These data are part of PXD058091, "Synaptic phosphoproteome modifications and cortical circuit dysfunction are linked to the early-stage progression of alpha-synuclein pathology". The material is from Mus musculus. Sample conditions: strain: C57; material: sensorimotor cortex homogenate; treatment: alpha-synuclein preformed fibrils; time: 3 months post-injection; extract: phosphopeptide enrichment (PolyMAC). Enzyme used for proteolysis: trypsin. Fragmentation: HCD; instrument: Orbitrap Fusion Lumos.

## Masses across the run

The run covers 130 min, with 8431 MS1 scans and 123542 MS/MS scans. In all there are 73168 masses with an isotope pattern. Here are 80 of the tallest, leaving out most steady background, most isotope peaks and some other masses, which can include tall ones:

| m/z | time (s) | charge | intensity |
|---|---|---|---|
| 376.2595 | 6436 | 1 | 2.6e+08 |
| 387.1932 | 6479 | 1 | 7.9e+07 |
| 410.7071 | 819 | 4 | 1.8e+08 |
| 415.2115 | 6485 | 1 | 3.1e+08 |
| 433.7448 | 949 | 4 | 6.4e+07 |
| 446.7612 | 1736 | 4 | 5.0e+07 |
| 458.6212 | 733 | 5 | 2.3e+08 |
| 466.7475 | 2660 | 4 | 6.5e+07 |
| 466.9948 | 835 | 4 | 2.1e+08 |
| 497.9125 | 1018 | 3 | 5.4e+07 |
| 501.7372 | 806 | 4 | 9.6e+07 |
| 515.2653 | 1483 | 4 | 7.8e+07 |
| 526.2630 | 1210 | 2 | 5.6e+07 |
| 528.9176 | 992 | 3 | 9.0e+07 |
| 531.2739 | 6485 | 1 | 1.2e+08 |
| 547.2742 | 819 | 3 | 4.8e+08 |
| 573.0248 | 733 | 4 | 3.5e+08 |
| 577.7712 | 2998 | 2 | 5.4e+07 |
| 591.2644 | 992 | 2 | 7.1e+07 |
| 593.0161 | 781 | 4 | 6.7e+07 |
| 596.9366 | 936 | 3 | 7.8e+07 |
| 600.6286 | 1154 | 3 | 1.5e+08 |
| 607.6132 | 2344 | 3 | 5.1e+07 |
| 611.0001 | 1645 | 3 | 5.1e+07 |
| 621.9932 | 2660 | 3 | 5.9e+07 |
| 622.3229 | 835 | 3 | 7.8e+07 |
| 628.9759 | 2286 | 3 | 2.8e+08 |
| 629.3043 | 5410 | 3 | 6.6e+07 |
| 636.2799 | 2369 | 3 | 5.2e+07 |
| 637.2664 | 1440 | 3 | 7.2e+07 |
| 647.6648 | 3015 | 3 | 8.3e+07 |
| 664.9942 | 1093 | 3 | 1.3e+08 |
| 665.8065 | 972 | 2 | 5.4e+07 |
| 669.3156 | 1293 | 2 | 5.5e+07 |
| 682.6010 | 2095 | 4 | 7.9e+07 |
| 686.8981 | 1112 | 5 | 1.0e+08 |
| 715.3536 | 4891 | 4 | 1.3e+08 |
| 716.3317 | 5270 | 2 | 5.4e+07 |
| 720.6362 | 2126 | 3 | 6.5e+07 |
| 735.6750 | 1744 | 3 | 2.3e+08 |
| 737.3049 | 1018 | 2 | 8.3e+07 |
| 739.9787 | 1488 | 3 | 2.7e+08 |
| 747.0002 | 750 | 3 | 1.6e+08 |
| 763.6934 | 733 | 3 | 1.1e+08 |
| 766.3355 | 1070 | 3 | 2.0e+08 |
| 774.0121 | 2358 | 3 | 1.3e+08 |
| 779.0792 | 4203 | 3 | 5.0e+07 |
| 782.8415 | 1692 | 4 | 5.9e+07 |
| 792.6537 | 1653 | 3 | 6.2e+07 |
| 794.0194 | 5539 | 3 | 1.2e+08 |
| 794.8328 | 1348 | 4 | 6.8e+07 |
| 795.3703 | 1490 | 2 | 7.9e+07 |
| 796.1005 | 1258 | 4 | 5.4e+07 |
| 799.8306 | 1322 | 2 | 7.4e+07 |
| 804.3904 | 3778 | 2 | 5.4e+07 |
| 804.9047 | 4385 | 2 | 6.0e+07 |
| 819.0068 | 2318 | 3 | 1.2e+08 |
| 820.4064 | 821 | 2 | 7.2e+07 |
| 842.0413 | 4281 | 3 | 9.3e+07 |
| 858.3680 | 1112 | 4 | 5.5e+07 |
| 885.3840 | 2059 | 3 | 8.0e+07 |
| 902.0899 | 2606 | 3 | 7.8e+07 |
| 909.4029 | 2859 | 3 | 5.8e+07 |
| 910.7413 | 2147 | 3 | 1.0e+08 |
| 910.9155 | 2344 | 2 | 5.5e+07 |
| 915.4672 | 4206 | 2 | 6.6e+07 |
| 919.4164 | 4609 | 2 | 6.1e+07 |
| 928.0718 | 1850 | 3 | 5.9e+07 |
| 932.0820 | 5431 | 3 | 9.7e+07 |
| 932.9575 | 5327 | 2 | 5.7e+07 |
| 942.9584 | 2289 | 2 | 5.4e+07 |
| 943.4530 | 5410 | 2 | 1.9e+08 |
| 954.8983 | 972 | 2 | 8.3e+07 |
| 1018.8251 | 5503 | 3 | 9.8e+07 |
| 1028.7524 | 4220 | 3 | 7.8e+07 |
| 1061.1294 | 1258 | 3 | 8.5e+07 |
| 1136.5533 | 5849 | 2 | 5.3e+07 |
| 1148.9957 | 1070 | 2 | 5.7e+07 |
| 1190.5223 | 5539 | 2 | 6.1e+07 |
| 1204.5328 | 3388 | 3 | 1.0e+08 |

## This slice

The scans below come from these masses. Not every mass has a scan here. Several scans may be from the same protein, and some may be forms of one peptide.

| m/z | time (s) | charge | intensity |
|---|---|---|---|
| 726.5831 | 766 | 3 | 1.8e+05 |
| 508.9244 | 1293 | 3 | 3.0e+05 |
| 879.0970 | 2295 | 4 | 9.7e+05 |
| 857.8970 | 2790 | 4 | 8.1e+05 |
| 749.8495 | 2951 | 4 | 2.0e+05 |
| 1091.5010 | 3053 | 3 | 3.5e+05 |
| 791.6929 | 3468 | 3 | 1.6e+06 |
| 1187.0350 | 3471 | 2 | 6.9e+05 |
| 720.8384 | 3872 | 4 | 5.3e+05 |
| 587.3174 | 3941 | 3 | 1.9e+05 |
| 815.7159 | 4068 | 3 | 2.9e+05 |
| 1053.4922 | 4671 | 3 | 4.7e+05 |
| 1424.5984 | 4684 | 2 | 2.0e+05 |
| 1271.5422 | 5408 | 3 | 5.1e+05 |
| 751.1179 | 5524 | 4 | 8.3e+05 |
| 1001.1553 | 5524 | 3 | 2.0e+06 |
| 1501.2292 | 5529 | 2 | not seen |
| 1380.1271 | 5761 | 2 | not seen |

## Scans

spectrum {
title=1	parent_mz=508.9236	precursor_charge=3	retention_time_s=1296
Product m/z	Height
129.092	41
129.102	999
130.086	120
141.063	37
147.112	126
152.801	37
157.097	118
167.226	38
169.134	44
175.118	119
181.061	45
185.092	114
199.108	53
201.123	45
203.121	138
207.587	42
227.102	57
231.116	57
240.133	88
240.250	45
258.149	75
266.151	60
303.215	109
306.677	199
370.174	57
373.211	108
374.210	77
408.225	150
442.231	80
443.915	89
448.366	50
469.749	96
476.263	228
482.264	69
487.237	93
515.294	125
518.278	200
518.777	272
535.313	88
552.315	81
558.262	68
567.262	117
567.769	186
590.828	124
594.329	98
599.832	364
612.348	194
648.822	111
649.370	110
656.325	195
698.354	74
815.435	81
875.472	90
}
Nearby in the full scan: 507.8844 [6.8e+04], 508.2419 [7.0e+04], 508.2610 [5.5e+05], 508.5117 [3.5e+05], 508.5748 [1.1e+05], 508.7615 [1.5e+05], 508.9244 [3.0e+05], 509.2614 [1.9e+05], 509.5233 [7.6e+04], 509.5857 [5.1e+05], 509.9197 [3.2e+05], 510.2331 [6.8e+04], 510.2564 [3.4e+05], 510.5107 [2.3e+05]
Assignments: 147.112 is y1 | 649.370 is y5 | 515.294 is b5 | 258.149 is b5^2 | 612.348 is b6 | 306.677 is b6^2 | 129.102 is y1-H2O | 130.086 is y1-NH3 | 408.225 is y7-H3PO4^2 | 199.108 is b2-NH3 | 370.174 is b4-NH3 | 476.263 is prec-H3PO4^3
First choice: KSGNKPPS(ph)KTC(cam)LK
ID confidence: low, 40%
Alternatives: n/a
Source protein: Voltage-gated potassium channel KCNC4 (Kcnc4, Q8R1C0), if the peptide is right

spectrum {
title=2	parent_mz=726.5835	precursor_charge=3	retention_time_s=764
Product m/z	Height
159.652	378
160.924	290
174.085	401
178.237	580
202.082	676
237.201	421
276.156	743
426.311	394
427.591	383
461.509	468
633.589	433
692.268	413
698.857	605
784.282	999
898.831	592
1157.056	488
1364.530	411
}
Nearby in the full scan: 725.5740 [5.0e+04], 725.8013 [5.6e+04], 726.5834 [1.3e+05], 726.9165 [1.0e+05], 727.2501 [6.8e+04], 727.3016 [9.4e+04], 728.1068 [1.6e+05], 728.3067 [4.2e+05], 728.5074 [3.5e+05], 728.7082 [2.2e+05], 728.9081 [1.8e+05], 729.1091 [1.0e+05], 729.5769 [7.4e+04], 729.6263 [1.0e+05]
Assignments: 276.156 is y2 | 692.268 is y6 | 784.282 is y14^2 | 202.082 is b2 | 174.085 is a2
First choice: SNT(ph)PMGDKDDDDDDDADEK
ID confidence: low, 60%
Alternatives: n/a
Source protein: E3 ubiquitin-protein ligase UBR4 (Ubr4, A2AN08), if the peptide is right

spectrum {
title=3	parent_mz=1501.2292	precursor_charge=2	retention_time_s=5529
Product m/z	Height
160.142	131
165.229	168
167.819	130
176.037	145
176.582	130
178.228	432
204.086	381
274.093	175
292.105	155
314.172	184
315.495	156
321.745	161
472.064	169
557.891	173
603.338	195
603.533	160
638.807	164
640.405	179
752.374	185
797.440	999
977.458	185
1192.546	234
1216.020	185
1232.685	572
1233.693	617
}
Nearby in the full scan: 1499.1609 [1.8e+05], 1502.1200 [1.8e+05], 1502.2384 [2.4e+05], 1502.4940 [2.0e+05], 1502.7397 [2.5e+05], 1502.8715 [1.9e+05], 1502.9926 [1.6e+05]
Assignments: 603.338 is y5 | 797.440 is y7 | 1232.685 is y12 | 314.172 is b3 | 1233.693 is y12 iso1
First choice: ALELEPLELEGS(ph)LAGS(ph)PPGLAPPPPPHR
ID confidence: low, 60%
Alternatives: n/a
Source protein: Proline-rich protein 7 (Prr7, Q3V0I2), if the peptide is right

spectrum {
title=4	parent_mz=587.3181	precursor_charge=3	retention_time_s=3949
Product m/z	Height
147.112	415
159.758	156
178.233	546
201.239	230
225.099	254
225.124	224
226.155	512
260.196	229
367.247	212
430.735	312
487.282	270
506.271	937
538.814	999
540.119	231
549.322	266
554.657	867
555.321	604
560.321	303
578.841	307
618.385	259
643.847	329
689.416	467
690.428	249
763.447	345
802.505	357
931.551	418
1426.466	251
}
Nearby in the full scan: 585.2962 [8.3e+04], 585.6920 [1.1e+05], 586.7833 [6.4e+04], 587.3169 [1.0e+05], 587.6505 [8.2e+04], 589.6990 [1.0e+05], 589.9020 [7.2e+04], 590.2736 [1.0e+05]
Assignments: 147.112 is y1 | 260.196 is y2 | 618.385 is y6 | 689.416 is y7 | 802.505 is y8 | 931.551 is y9 | 578.841 is y11^2 | 225.099 is b2 | 506.271 is b5-H3PO4 | 430.735 is b8-H3PO4^2 | 487.282 is b9-H3PO4^2 | 554.657 is prec-H3PO4^3 | 226.155 is internal-PK
First choice: HSVS(ph)LPKELASATVIK
ID confidence: high, 90%
Alternatives: HS(ph)VSLPKELASATVIK, very low, 10%
These differ only in where the modification sits.
Source protein: MICOS complex subunit Mic27 (Apool, Q78IK4)

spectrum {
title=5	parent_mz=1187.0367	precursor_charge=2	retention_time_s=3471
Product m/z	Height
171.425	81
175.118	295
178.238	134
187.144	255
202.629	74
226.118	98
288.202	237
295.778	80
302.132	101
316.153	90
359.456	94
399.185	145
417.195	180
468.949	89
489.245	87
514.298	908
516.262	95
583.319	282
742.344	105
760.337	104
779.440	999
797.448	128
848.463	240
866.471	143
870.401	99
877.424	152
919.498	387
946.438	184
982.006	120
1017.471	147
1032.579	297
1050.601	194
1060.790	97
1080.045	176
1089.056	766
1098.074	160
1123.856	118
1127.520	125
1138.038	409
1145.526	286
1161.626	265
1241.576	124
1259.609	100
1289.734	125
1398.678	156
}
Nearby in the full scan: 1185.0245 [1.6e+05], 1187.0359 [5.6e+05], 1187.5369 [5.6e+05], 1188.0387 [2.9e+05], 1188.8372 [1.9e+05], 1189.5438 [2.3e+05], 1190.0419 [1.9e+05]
Assignments: 175.118 is y1 | 288.202 is y2 | 514.298 is y4 | 877.424 is y7 | 417.195 is b4 | 516.262 is b5 | 760.337 is b7 | 1145.526 is b10 | 583.319 is y5-H3PO4 | 779.440 is y7-H3PO4 | 946.438 is y8-H3PO4 | 1017.471 is y9-H3PO4 | 1259.609 is y11-H3PO4 | 399.185 is b4-H2O | 1127.520 is b10-H2O | 1241.576 is b11-NH3 | 1398.678 is b13-H3PO4 | 187.144 is a2 | 1138.038 is prec-H3PO4^2 | 302.132 is internal-SDV
First choice: TLSDVEDQKELAS(ph)PVS(ph)PELR
ID confidence: very high, 99%
Alternatives: n/a
Source protein: E3 ubiquitin-protein ligase UBR4 (Ubr4, A2AN08)

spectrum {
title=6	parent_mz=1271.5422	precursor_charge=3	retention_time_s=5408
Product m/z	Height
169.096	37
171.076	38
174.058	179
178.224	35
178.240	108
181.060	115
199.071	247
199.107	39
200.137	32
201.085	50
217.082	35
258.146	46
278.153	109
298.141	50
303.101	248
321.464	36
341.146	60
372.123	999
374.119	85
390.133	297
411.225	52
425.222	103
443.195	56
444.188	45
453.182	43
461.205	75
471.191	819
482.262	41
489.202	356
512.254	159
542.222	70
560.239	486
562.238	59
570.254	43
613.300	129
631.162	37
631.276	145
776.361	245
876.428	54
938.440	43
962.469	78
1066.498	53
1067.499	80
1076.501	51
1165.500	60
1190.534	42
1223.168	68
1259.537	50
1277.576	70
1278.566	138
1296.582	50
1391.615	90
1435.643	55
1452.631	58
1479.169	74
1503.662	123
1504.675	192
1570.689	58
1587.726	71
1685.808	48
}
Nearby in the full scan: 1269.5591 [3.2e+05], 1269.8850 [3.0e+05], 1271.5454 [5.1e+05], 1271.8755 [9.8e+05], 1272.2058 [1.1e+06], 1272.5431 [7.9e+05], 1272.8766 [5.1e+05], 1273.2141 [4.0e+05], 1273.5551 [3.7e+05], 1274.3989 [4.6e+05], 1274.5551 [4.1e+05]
Assignments: 278.153 is y2 | 425.222 is y3 | 512.254 is y4 | 613.300 is y5 | 776.361 is y6 | 962.469 is y8 | 1076.501 is y9 | 1190.534 is y10 | 1277.576 is y11 | 1503.662 is y13 | 1259.537 is y21^2 | 174.058 is b1 | 303.101 is b2 | 390.133 is b3 | 489.202 is b4 | 560.239 is b5 | 631.276 is b6 | 1587.726 is y14-NH3 | 1391.615 is y24-NH3^2 | 372.123 is b3-H2O | 471.191 is b4-H2O | 542.222 is b5-H2O | 461.205 is a4 | 169.096 is internal-PA | 199.071 is internal-ES-H2O | 199.107 is internal-TP | 201.085 is internal-AE | 217.082 is internal-ES | 258.146 is internal-SVA | 411.225 is internal-PALE | 1504.675 is y13 iso1
First choice: (ac)-MESVAAESS(ph)PALENEHFQETPESNNSVYTSFMK
ID confidence: low, 50%
Alternatives: (ac)-MESVAAESSPALENEHFQET(ph)PESNNSVYTSFMK, very low, 30%; (ac)-MESVAAES(ph)SPALENEHFQETPESNNSVYTSFMK, very low, 15%
These differ only in where the modification sits.
Source protein: 5'-AMP-activated protein kinase subunit gamma-1 (Prkag1, O54950)

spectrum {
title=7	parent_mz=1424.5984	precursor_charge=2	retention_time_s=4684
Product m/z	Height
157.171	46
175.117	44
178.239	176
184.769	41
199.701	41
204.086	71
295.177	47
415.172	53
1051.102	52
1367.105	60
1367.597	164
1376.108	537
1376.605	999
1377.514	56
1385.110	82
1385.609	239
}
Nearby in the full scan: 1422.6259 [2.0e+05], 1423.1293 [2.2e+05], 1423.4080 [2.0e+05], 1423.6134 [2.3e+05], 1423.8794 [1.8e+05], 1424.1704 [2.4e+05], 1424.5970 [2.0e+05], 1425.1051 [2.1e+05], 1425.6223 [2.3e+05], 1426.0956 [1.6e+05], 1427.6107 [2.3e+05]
Assignments: none
First choice: not identified

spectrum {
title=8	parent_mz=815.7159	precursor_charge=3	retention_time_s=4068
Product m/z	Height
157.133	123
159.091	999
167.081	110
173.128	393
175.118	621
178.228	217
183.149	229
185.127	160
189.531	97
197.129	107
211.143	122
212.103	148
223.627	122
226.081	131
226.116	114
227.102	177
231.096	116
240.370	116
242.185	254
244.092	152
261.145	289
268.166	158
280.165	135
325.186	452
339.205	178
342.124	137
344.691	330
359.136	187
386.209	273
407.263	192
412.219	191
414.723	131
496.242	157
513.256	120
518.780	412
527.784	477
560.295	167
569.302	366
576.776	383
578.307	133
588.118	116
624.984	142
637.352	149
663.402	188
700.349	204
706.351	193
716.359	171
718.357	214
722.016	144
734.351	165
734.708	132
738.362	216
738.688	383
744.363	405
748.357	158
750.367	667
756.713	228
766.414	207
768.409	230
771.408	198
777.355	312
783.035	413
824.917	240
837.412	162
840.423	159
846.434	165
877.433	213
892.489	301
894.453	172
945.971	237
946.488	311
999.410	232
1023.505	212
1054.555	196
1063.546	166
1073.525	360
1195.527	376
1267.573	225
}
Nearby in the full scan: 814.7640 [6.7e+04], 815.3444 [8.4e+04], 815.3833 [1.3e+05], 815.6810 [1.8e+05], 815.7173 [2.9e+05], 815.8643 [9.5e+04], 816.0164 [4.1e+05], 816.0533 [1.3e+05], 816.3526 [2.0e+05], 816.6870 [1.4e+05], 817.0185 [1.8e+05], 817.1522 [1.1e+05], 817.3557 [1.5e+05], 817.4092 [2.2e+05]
Assignments: none
First choice: no reliable match

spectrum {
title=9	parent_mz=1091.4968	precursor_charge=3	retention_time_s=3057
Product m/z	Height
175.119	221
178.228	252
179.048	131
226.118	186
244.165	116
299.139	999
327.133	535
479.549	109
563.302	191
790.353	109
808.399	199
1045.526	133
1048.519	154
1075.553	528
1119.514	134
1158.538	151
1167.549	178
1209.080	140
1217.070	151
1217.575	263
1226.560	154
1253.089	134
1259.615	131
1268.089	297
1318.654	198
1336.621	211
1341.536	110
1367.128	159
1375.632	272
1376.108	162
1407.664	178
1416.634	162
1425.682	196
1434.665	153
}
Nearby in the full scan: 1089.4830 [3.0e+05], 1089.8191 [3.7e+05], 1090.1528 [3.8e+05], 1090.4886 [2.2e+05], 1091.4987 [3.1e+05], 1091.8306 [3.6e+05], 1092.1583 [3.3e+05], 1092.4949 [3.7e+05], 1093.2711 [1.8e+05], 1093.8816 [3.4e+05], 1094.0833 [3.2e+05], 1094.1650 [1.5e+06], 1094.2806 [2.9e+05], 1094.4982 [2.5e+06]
Assignments: 175.119 is y1 | 563.302 is y5 | 808.399 is y8 | 1075.553 is y11 | 1416.634 is y14 | 1158.538 is y21^2 | 1367.128 is y25^2 | 327.133 is b2 | 1318.654 is y14-H3PO4 | 1217.070 is y23-H3PO4^2 | 299.139 is a2 | 1217.575 is y23-H3PO4^2 iso1
First choice: YYVNTTTNETTWERPSSS(ph)PGISASPGPHR
ID confidence: low, 60%
Alternatives: YYVNTTTNETTWERPS(ph)SSPGISASPGPHR, very low, 10%; YYVNTTTNETTWERPSS(ph)SPGISASPGPHR, very low, 5%
These differ only in where the modification sits.
Source protein: Growth arrest-specific protein 7 (Gas7, F6QB26), if the peptide is right

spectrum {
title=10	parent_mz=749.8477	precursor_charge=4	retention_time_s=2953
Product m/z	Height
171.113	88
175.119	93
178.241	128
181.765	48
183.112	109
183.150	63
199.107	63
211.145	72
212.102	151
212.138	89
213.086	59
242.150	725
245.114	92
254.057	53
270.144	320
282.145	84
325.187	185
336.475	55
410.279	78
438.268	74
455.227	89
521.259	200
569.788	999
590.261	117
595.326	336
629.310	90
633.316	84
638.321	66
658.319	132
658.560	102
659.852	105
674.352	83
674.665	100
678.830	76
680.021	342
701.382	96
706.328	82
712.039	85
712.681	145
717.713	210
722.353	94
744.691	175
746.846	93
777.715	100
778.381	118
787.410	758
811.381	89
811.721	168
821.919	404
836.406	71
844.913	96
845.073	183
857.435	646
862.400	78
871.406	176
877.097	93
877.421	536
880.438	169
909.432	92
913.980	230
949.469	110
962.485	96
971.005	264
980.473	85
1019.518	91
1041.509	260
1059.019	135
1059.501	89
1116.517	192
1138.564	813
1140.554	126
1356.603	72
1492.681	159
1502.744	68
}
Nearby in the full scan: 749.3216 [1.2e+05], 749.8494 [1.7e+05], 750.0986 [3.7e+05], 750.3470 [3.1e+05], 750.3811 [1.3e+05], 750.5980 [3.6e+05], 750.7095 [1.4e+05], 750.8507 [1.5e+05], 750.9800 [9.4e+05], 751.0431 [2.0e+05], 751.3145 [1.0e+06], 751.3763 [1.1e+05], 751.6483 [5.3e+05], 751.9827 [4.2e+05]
Assignments: 175.119 is y1 | 1041.509 is y9 | 521.259 is y9^2 | 1138.564 is y10 | 569.788 is y10^2 | 638.321 is y11^2 | 722.353 is y13^2 | 844.913 is y16^2 | 880.438 is y17^2 | 1059.019 is y20^2 | 706.328 is y20^3 | 877.097 is y25^3 | 629.310 is y11-H2O^2 | 836.406 is y16-NH3^2 | 270.144 is b3-H3PO4
First choice: S(ph)SLPTTVNGYHASGTPAHPPETAHMSLR
ID confidence: very low, 35%
Alternatives: SS(ph)LPTTVNGYHASGTPAHPPETAHMSLR, very low, 35%; SSLPTT(ph)VNGYHASGTPAHPPETAHMSLR, very low, 5%; SSLPT(ph)TVNGYHASGTPAHPPETAHMSLR, very low, 5%
These differ only in where the modification sits.
Source protein: Growth arrest-specific protein 7 (Gas7, F6QB26)

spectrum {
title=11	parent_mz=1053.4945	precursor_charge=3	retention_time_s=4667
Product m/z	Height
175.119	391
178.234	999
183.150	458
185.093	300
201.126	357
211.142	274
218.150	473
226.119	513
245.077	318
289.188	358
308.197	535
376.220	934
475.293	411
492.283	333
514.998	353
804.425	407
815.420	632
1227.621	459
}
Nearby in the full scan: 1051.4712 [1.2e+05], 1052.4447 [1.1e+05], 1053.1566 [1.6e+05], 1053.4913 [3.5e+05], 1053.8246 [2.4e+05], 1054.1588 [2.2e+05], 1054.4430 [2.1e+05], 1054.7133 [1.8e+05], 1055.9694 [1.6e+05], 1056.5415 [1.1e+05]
Assignments: 218.150 is y2 | 289.188 is y3 | 376.220 is y4 | 475.293 is y5 | 815.420 is y8 | 201.126 is b2 | 308.197 is internal-PPI | 492.283 is internal-PSPPI
First choice: TVPSPPISPQALVEGENDEQSS(ph)PDQVSAAK at M+1
ID confidence: very low, 35%
Alternatives: TVPSPPIS(ph)PQALVEGENDEQSSPDQVSAAK at M+1, very low, 10%; TVPSPPISPQALVEGENDEQS(ph)SPDQVSAAK at M+1, very low, 10%; TVPS(ph)PPISPQALVEGENDEQSSPDQVSAAK at M+1, very low, 5%
These differ only in where the modification sits.
Source protein: E3 ubiquitin-protein ligase UBR4 (Ubr4, A2AN08), if the peptide is right

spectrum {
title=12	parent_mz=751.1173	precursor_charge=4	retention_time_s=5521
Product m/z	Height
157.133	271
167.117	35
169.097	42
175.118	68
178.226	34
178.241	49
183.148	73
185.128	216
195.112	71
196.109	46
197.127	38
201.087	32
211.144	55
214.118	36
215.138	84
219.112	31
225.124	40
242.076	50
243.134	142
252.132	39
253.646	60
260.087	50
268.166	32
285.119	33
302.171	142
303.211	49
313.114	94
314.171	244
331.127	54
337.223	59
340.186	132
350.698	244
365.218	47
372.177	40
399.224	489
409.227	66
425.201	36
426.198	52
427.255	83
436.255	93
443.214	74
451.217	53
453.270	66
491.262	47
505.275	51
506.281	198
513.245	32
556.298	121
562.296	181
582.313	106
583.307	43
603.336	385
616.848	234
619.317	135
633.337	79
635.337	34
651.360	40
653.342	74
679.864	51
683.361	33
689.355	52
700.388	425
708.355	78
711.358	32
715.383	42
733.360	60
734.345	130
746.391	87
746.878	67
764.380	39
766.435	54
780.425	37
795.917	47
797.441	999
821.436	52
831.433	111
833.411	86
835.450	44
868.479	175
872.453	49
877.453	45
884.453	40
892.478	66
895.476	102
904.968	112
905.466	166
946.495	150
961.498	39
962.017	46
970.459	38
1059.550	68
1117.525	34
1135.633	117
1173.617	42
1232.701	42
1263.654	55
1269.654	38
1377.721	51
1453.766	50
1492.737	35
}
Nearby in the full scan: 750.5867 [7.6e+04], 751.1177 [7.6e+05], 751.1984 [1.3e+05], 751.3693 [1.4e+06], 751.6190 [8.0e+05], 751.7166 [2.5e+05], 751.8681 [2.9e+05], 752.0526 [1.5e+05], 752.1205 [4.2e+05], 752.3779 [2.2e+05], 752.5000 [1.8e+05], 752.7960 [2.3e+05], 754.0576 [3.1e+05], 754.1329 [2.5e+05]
Assignments: 175.118 is y1 | 409.227 is y3 | 506.281 is y4 | 253.646 is y4^2 | 603.336 is y5 | 302.171 is y5^2 | 700.388 is y6 | 350.698 is y6^2 | 797.441 is y7 | 399.224 is y7^2 | 868.479 is y8 | 1135.633 is y11 | 1232.701 is y12 | 616.848 is y12^2 | 764.380 is y15^2 | 733.360 is y27^4 | 185.128 is b2 | 314.171 is b3 | 427.255 is b4 | 556.298 is b5 | 766.435 is b7 | 895.476 is b8 | 683.361 is y6-NH3 | 651.360 is y13-H3PO4^2 | 679.864 is y14-H3PO4^2 | 715.383 is y15-H3PO4^2 | 167.117 is b2-H2O | 635.337 is b6-H2O | 1263.654 is b12-H3PO4 | 157.133 is a2 | 169.097 is internal-AP | 183.148 is internal-PL-CO | 195.112 is internal-PP | 211.144 is internal-PL | 215.138 is internal-LE-CO | 225.124 is internal-LE-H2O | 243.134 is internal-LE | 252.132 is internal-PPG | 268.166 is internal-PGL | 340.186 is internal-LEP | 365.218 is internal-PPGL | 372.177 is internal-ELE | 436.255 is internal-PPGLA | 453.270 is internal-LEPL | 582.313 is internal-PLELE
First choice: ALELEPLELEGS(ph)LAGS(ph)PPGLAPPPPPHR
ID confidence: very high, 99%
Alternatives: n/a
Source protein: Proline-rich protein 7 (Prr7, Q3V0I2)

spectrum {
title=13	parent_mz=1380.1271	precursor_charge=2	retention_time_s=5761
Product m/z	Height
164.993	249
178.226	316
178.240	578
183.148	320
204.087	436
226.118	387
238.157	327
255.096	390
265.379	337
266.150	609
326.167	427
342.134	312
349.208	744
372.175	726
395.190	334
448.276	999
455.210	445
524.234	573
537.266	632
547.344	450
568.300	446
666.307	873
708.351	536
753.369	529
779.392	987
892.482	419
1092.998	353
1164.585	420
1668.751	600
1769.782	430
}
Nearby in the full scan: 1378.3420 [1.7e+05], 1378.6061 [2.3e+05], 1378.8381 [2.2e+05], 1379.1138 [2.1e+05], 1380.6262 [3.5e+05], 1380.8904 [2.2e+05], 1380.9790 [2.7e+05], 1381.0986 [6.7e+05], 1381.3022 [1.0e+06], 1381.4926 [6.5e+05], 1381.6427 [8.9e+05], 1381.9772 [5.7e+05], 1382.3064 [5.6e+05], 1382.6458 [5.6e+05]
Assignments: 349.208 is y3 | 448.276 is y4 | 547.344 is y5 | 1164.585 is y11 | 1668.751 is y15 | 1769.782 is y16 | 537.266 is b6-H3PO4 | 666.307 is b7-H3PO4 | 779.392 is b8-H3PO4 | 892.482 is b9-H3PO4 | 372.175 is internal-EEL | 455.210 is internal-PVEE | 568.300 is internal-PVEEL
First choice: AAS(ph)PVEELLTMEDEGNSDMLVVTTK
ID confidence: high, 90%
Alternatives: n/a
Source protein: Tax1-binding protein 1 homolog (Tax1bp1, Q3UKC1)

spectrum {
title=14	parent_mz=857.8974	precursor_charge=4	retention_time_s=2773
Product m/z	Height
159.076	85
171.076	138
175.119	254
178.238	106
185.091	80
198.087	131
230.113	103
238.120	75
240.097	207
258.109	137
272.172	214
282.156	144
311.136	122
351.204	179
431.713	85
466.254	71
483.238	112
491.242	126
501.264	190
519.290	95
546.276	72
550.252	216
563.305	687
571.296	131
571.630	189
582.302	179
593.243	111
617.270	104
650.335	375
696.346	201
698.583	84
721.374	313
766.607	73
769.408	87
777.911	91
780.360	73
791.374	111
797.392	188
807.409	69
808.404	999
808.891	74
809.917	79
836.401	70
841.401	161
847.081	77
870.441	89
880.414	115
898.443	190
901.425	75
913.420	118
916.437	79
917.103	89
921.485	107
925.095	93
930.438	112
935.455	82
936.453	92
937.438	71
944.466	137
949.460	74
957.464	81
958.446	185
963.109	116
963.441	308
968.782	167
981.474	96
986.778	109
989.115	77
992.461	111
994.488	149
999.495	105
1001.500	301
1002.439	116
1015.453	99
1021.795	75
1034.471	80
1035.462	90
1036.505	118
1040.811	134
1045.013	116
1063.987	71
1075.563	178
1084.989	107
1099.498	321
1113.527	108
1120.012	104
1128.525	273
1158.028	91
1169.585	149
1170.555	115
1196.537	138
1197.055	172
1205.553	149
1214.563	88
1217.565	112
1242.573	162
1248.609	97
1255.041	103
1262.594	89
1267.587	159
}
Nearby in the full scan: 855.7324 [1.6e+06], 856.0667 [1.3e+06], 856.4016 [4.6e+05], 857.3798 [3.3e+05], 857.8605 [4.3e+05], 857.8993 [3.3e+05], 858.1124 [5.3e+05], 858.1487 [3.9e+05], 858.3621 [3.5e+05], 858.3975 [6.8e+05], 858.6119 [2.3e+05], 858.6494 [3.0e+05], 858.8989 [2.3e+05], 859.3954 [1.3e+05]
Assignments: 175.119 is y1 | 466.254 is y4 | 563.305 is y5 | 282.156 is y5^2 | 650.335 is y6 | 721.374 is y7 | 808.404 is y8 | 921.485 is y9 | 1075.563 is y11 | 483.238 is b3 | 582.302 is b4 | 696.346 is b5 | 797.392 is b6 | 898.443 is b7 | 999.495 is b8 | 1113.527 is b9 | 1242.573 is b10 | 958.446 is b15^2 | 546.276 is y5-NH3 | 791.374 is y8-NH3 | 994.488 is y19-H3PO4^2 | 1034.471 is y19-H2O^2 | 1045.013 is y20-H3PO4^2 | 780.360 is b6-NH3 | 981.474 is b8-H2O | 491.242 is b8-H2O^2 | 1128.525 is b19-H3PO4^2 | 1205.553 is b21-H3PO4^2 | 870.441 is a7 | 159.076 is internal-SA | 185.091 is internal-PS
First choice: RYYVNTTTNETTWERPSS(ph)SPGISASPGPHR
ID confidence: low, 45%
Alternatives: RYYVNTTTNETTWERPS(ph)SSPGISASPGPHR, very low, 30%; RYYVNTTTNETTWERPSSS(ph)PGISASPGPHR, very low, 15%; RYYVNTTTNETT(ph)WERPSSSPGISASPGPHR, very low, 5%
These differ only in where the modification sits.
Source protein: Growth arrest-specific protein 7 (Gas7, F6QB26)

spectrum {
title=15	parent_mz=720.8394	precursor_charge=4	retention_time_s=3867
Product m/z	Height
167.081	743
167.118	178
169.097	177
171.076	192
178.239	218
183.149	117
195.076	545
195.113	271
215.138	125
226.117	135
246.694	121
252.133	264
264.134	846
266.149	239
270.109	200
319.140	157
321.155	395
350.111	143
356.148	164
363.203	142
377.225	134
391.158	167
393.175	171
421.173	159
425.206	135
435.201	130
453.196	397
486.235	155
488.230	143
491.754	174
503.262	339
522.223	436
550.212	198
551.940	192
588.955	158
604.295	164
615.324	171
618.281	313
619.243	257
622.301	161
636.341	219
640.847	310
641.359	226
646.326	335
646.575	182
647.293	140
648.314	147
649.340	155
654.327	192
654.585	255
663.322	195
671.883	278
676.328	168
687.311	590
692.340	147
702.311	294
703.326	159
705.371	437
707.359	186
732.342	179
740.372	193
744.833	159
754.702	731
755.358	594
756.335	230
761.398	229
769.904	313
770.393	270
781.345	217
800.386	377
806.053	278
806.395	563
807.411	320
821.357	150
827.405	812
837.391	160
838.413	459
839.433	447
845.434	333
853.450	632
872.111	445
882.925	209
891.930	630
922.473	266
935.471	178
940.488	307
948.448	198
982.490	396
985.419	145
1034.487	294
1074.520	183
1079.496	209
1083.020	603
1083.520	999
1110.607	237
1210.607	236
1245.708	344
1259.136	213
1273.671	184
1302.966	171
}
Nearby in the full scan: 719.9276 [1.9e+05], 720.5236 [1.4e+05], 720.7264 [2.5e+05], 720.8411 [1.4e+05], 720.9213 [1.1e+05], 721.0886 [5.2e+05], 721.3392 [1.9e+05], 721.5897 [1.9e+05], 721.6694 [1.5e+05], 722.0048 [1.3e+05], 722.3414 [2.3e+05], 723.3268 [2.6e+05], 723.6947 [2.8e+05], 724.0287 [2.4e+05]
Assignments: 604.295 is y5 | 732.342 is y6 | 845.434 is y7 | 982.490 is y8 | 491.754 is y8^2 | 1110.607 is y9 | 640.847 is y11^2 | 705.371 is y12^2 | 769.904 is y13^2 | 827.405 is y14^2 | 551.940 is y14^3 | 891.930 is y15^2 | 1034.487 is y18^2 | 1083.020 is y19^2 | 754.702 is y20^3 | 806.053 is y22^3 | 838.413 is y23^3 | 619.243 is b6 | 985.419 is b10 | 882.925 is y15-H2O^2 | 1074.520 is y19-NH3^2 | 350.111 is b3-H2O | 252.133 is internal-PPG | 270.109 is internal-PGD | 503.262 is internal-PPGPPG | 806.395 is y22^3 iso1 | 1083.520 is y19^2 iso1
First choice: ISS(ph)PPGPPGDLEDEEGLKHLQQEAEK
ID confidence: moderate, 70%
Alternatives: IS(ph)SPPGPPGDLEDEEGLKHLQQEAEK, very low, 25%
These differ only in where the modification sits.
Source protein: GRB10-interacting GYF protein 1 (Gigyf1, Q99MR1)

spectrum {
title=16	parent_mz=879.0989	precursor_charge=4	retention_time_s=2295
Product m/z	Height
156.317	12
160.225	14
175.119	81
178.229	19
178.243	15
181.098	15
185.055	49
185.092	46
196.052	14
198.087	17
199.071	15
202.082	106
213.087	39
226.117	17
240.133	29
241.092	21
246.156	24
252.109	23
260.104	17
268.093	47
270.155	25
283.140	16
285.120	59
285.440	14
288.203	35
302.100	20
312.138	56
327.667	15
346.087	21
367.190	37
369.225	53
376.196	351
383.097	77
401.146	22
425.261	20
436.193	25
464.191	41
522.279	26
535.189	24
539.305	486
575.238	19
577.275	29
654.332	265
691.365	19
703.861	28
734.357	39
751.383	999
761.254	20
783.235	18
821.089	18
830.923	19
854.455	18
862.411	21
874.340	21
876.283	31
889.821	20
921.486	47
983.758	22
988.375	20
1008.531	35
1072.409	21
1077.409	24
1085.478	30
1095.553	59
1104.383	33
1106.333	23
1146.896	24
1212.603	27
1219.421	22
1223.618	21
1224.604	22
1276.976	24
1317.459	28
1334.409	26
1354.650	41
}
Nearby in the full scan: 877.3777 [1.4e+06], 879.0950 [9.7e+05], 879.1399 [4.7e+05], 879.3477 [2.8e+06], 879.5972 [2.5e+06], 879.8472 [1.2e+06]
Assignments: 175.119 is y1 | 288.203 is y2 | 425.261 is y3 | 539.305 is y5 | 270.155 is y5^2 | 654.332 is y6 | 327.667 is y6^2 | 751.383 is y7 | 376.196 is y7^2 | 921.486 is y9 | 1008.531 is y10 | 1095.553 is y11 | 1223.618 is y12 | 1354.650 is y13 | 202.082 is b2 | 383.097 is b3 | 783.235 is b7 | 522.279 is y5-NH3 | 734.357 is y7-NH3 | 367.190 is y7-H2O^2 | 185.055 is b2-NH3 | 285.120 is b3-H3PO4 | 185.092 is internal-PD-CO | 213.087 is internal-PD | 252.109 is internal-GGH | 260.104 is internal-MQ | 302.100 is internal-DDA | 346.087 is internal-DDD | 401.146 is internal-PMGD | 464.191 is internal-PDGGH | 577.275 is internal-PDGGHI
First choice: SNT(ph)PMGDKDDDDDDDADEKMQSSGIPDGGHIR
ID confidence: high, 90%
Alternatives: n/a
Source protein: E3 ubiquitin-protein ligase UBR4 (Ubr4, A2AN08)

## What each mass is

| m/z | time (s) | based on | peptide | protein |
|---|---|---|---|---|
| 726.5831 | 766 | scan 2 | SNT(ph)PMGDKDDDDDDDADEK (uncertain) | Ubr4, if the peptide is right |
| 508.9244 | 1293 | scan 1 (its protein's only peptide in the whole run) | KSGNKPPS(ph)KTC(cam)LK (only a guess) | Kcnc4, if the peptide is right (rests on one peptide) |
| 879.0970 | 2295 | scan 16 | SNT(ph)PMGDKDDDDDDDADEKMQSSGIPDGGHIR | Ubr4 |
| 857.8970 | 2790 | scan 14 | RYYVNTTTNETTWERPSS(ph)SPGISASPGPHR (site uncertain) | Gas7 |
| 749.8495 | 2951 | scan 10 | S(ph)SLPTTVNGYHASGTPAHPPETAHMSLR (site uncertain) | Gas7 |
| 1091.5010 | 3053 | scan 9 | YYVNTTTNETTWERPSSS(ph)PGISASPGPHR (uncertain) | Gas7, if the peptide is right |
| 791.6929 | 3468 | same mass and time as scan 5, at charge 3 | TLSDVEDQKELAS(ph)PVS(ph)PELR | Ubr4 |
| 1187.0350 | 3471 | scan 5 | TLSDVEDQKELAS(ph)PVS(ph)PELR | Ubr4 |
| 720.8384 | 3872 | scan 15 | ISS(ph)PPGPPGDLEDEEGLKHLQQEAEK (site uncertain) | Gigyf1 |
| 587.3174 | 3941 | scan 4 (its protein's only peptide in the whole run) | HSVS(ph)LPKELASATVIK (site uncertain) | Apool (rests on one peptide) |
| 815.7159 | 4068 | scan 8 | unassigned | - |
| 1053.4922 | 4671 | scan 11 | TVPSPPISPQALVEGENDEQSS(ph)PDQVSAAK at M+1 (only a guess) | Ubr4, if the peptide is right |
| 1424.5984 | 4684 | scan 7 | unassigned | - |
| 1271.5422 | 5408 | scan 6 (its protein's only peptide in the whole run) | (ac)-MESVAAESS(ph)PALENEHFQETPESNNSVYTSFMK (site uncertain) | Prkag1 (rests on one peptide) |
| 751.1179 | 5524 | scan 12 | ALELEPLELEGS(ph)LAGS(ph)PPGLAPPPPPHR | Prr7 |
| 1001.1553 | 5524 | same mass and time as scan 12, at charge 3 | ALELEPLELEGS(ph)LAGS(ph)PPGLAPPPPPHR | Prr7 |
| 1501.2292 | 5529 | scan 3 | ALELEPLELEGS(ph)LAGS(ph)PPGLAPPPPPHR (uncertain) | Prr7, if the peptide is right |
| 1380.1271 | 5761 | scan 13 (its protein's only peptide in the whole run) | AAS(ph)PVEELLTMEDEGNSDMLVVTTK | Tax1bp1 (rests on one peptide) |

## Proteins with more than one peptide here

- Scans 5 and 16: 2 peptides of E3 ubiquitin-protein ligase UBR4 (Ubr4, A2AN08). These scans cover residues 166-185 and 2719-2750 of its 5180 residues. Scans 2 and 11 may belong here too.
- Scans 10 and 14: 2 peptides of Growth arrest-specific protein 7 (Gas7, F6QB26). These scans cover residues 93-150 of its 476 residues. Scan 9 may belong here too.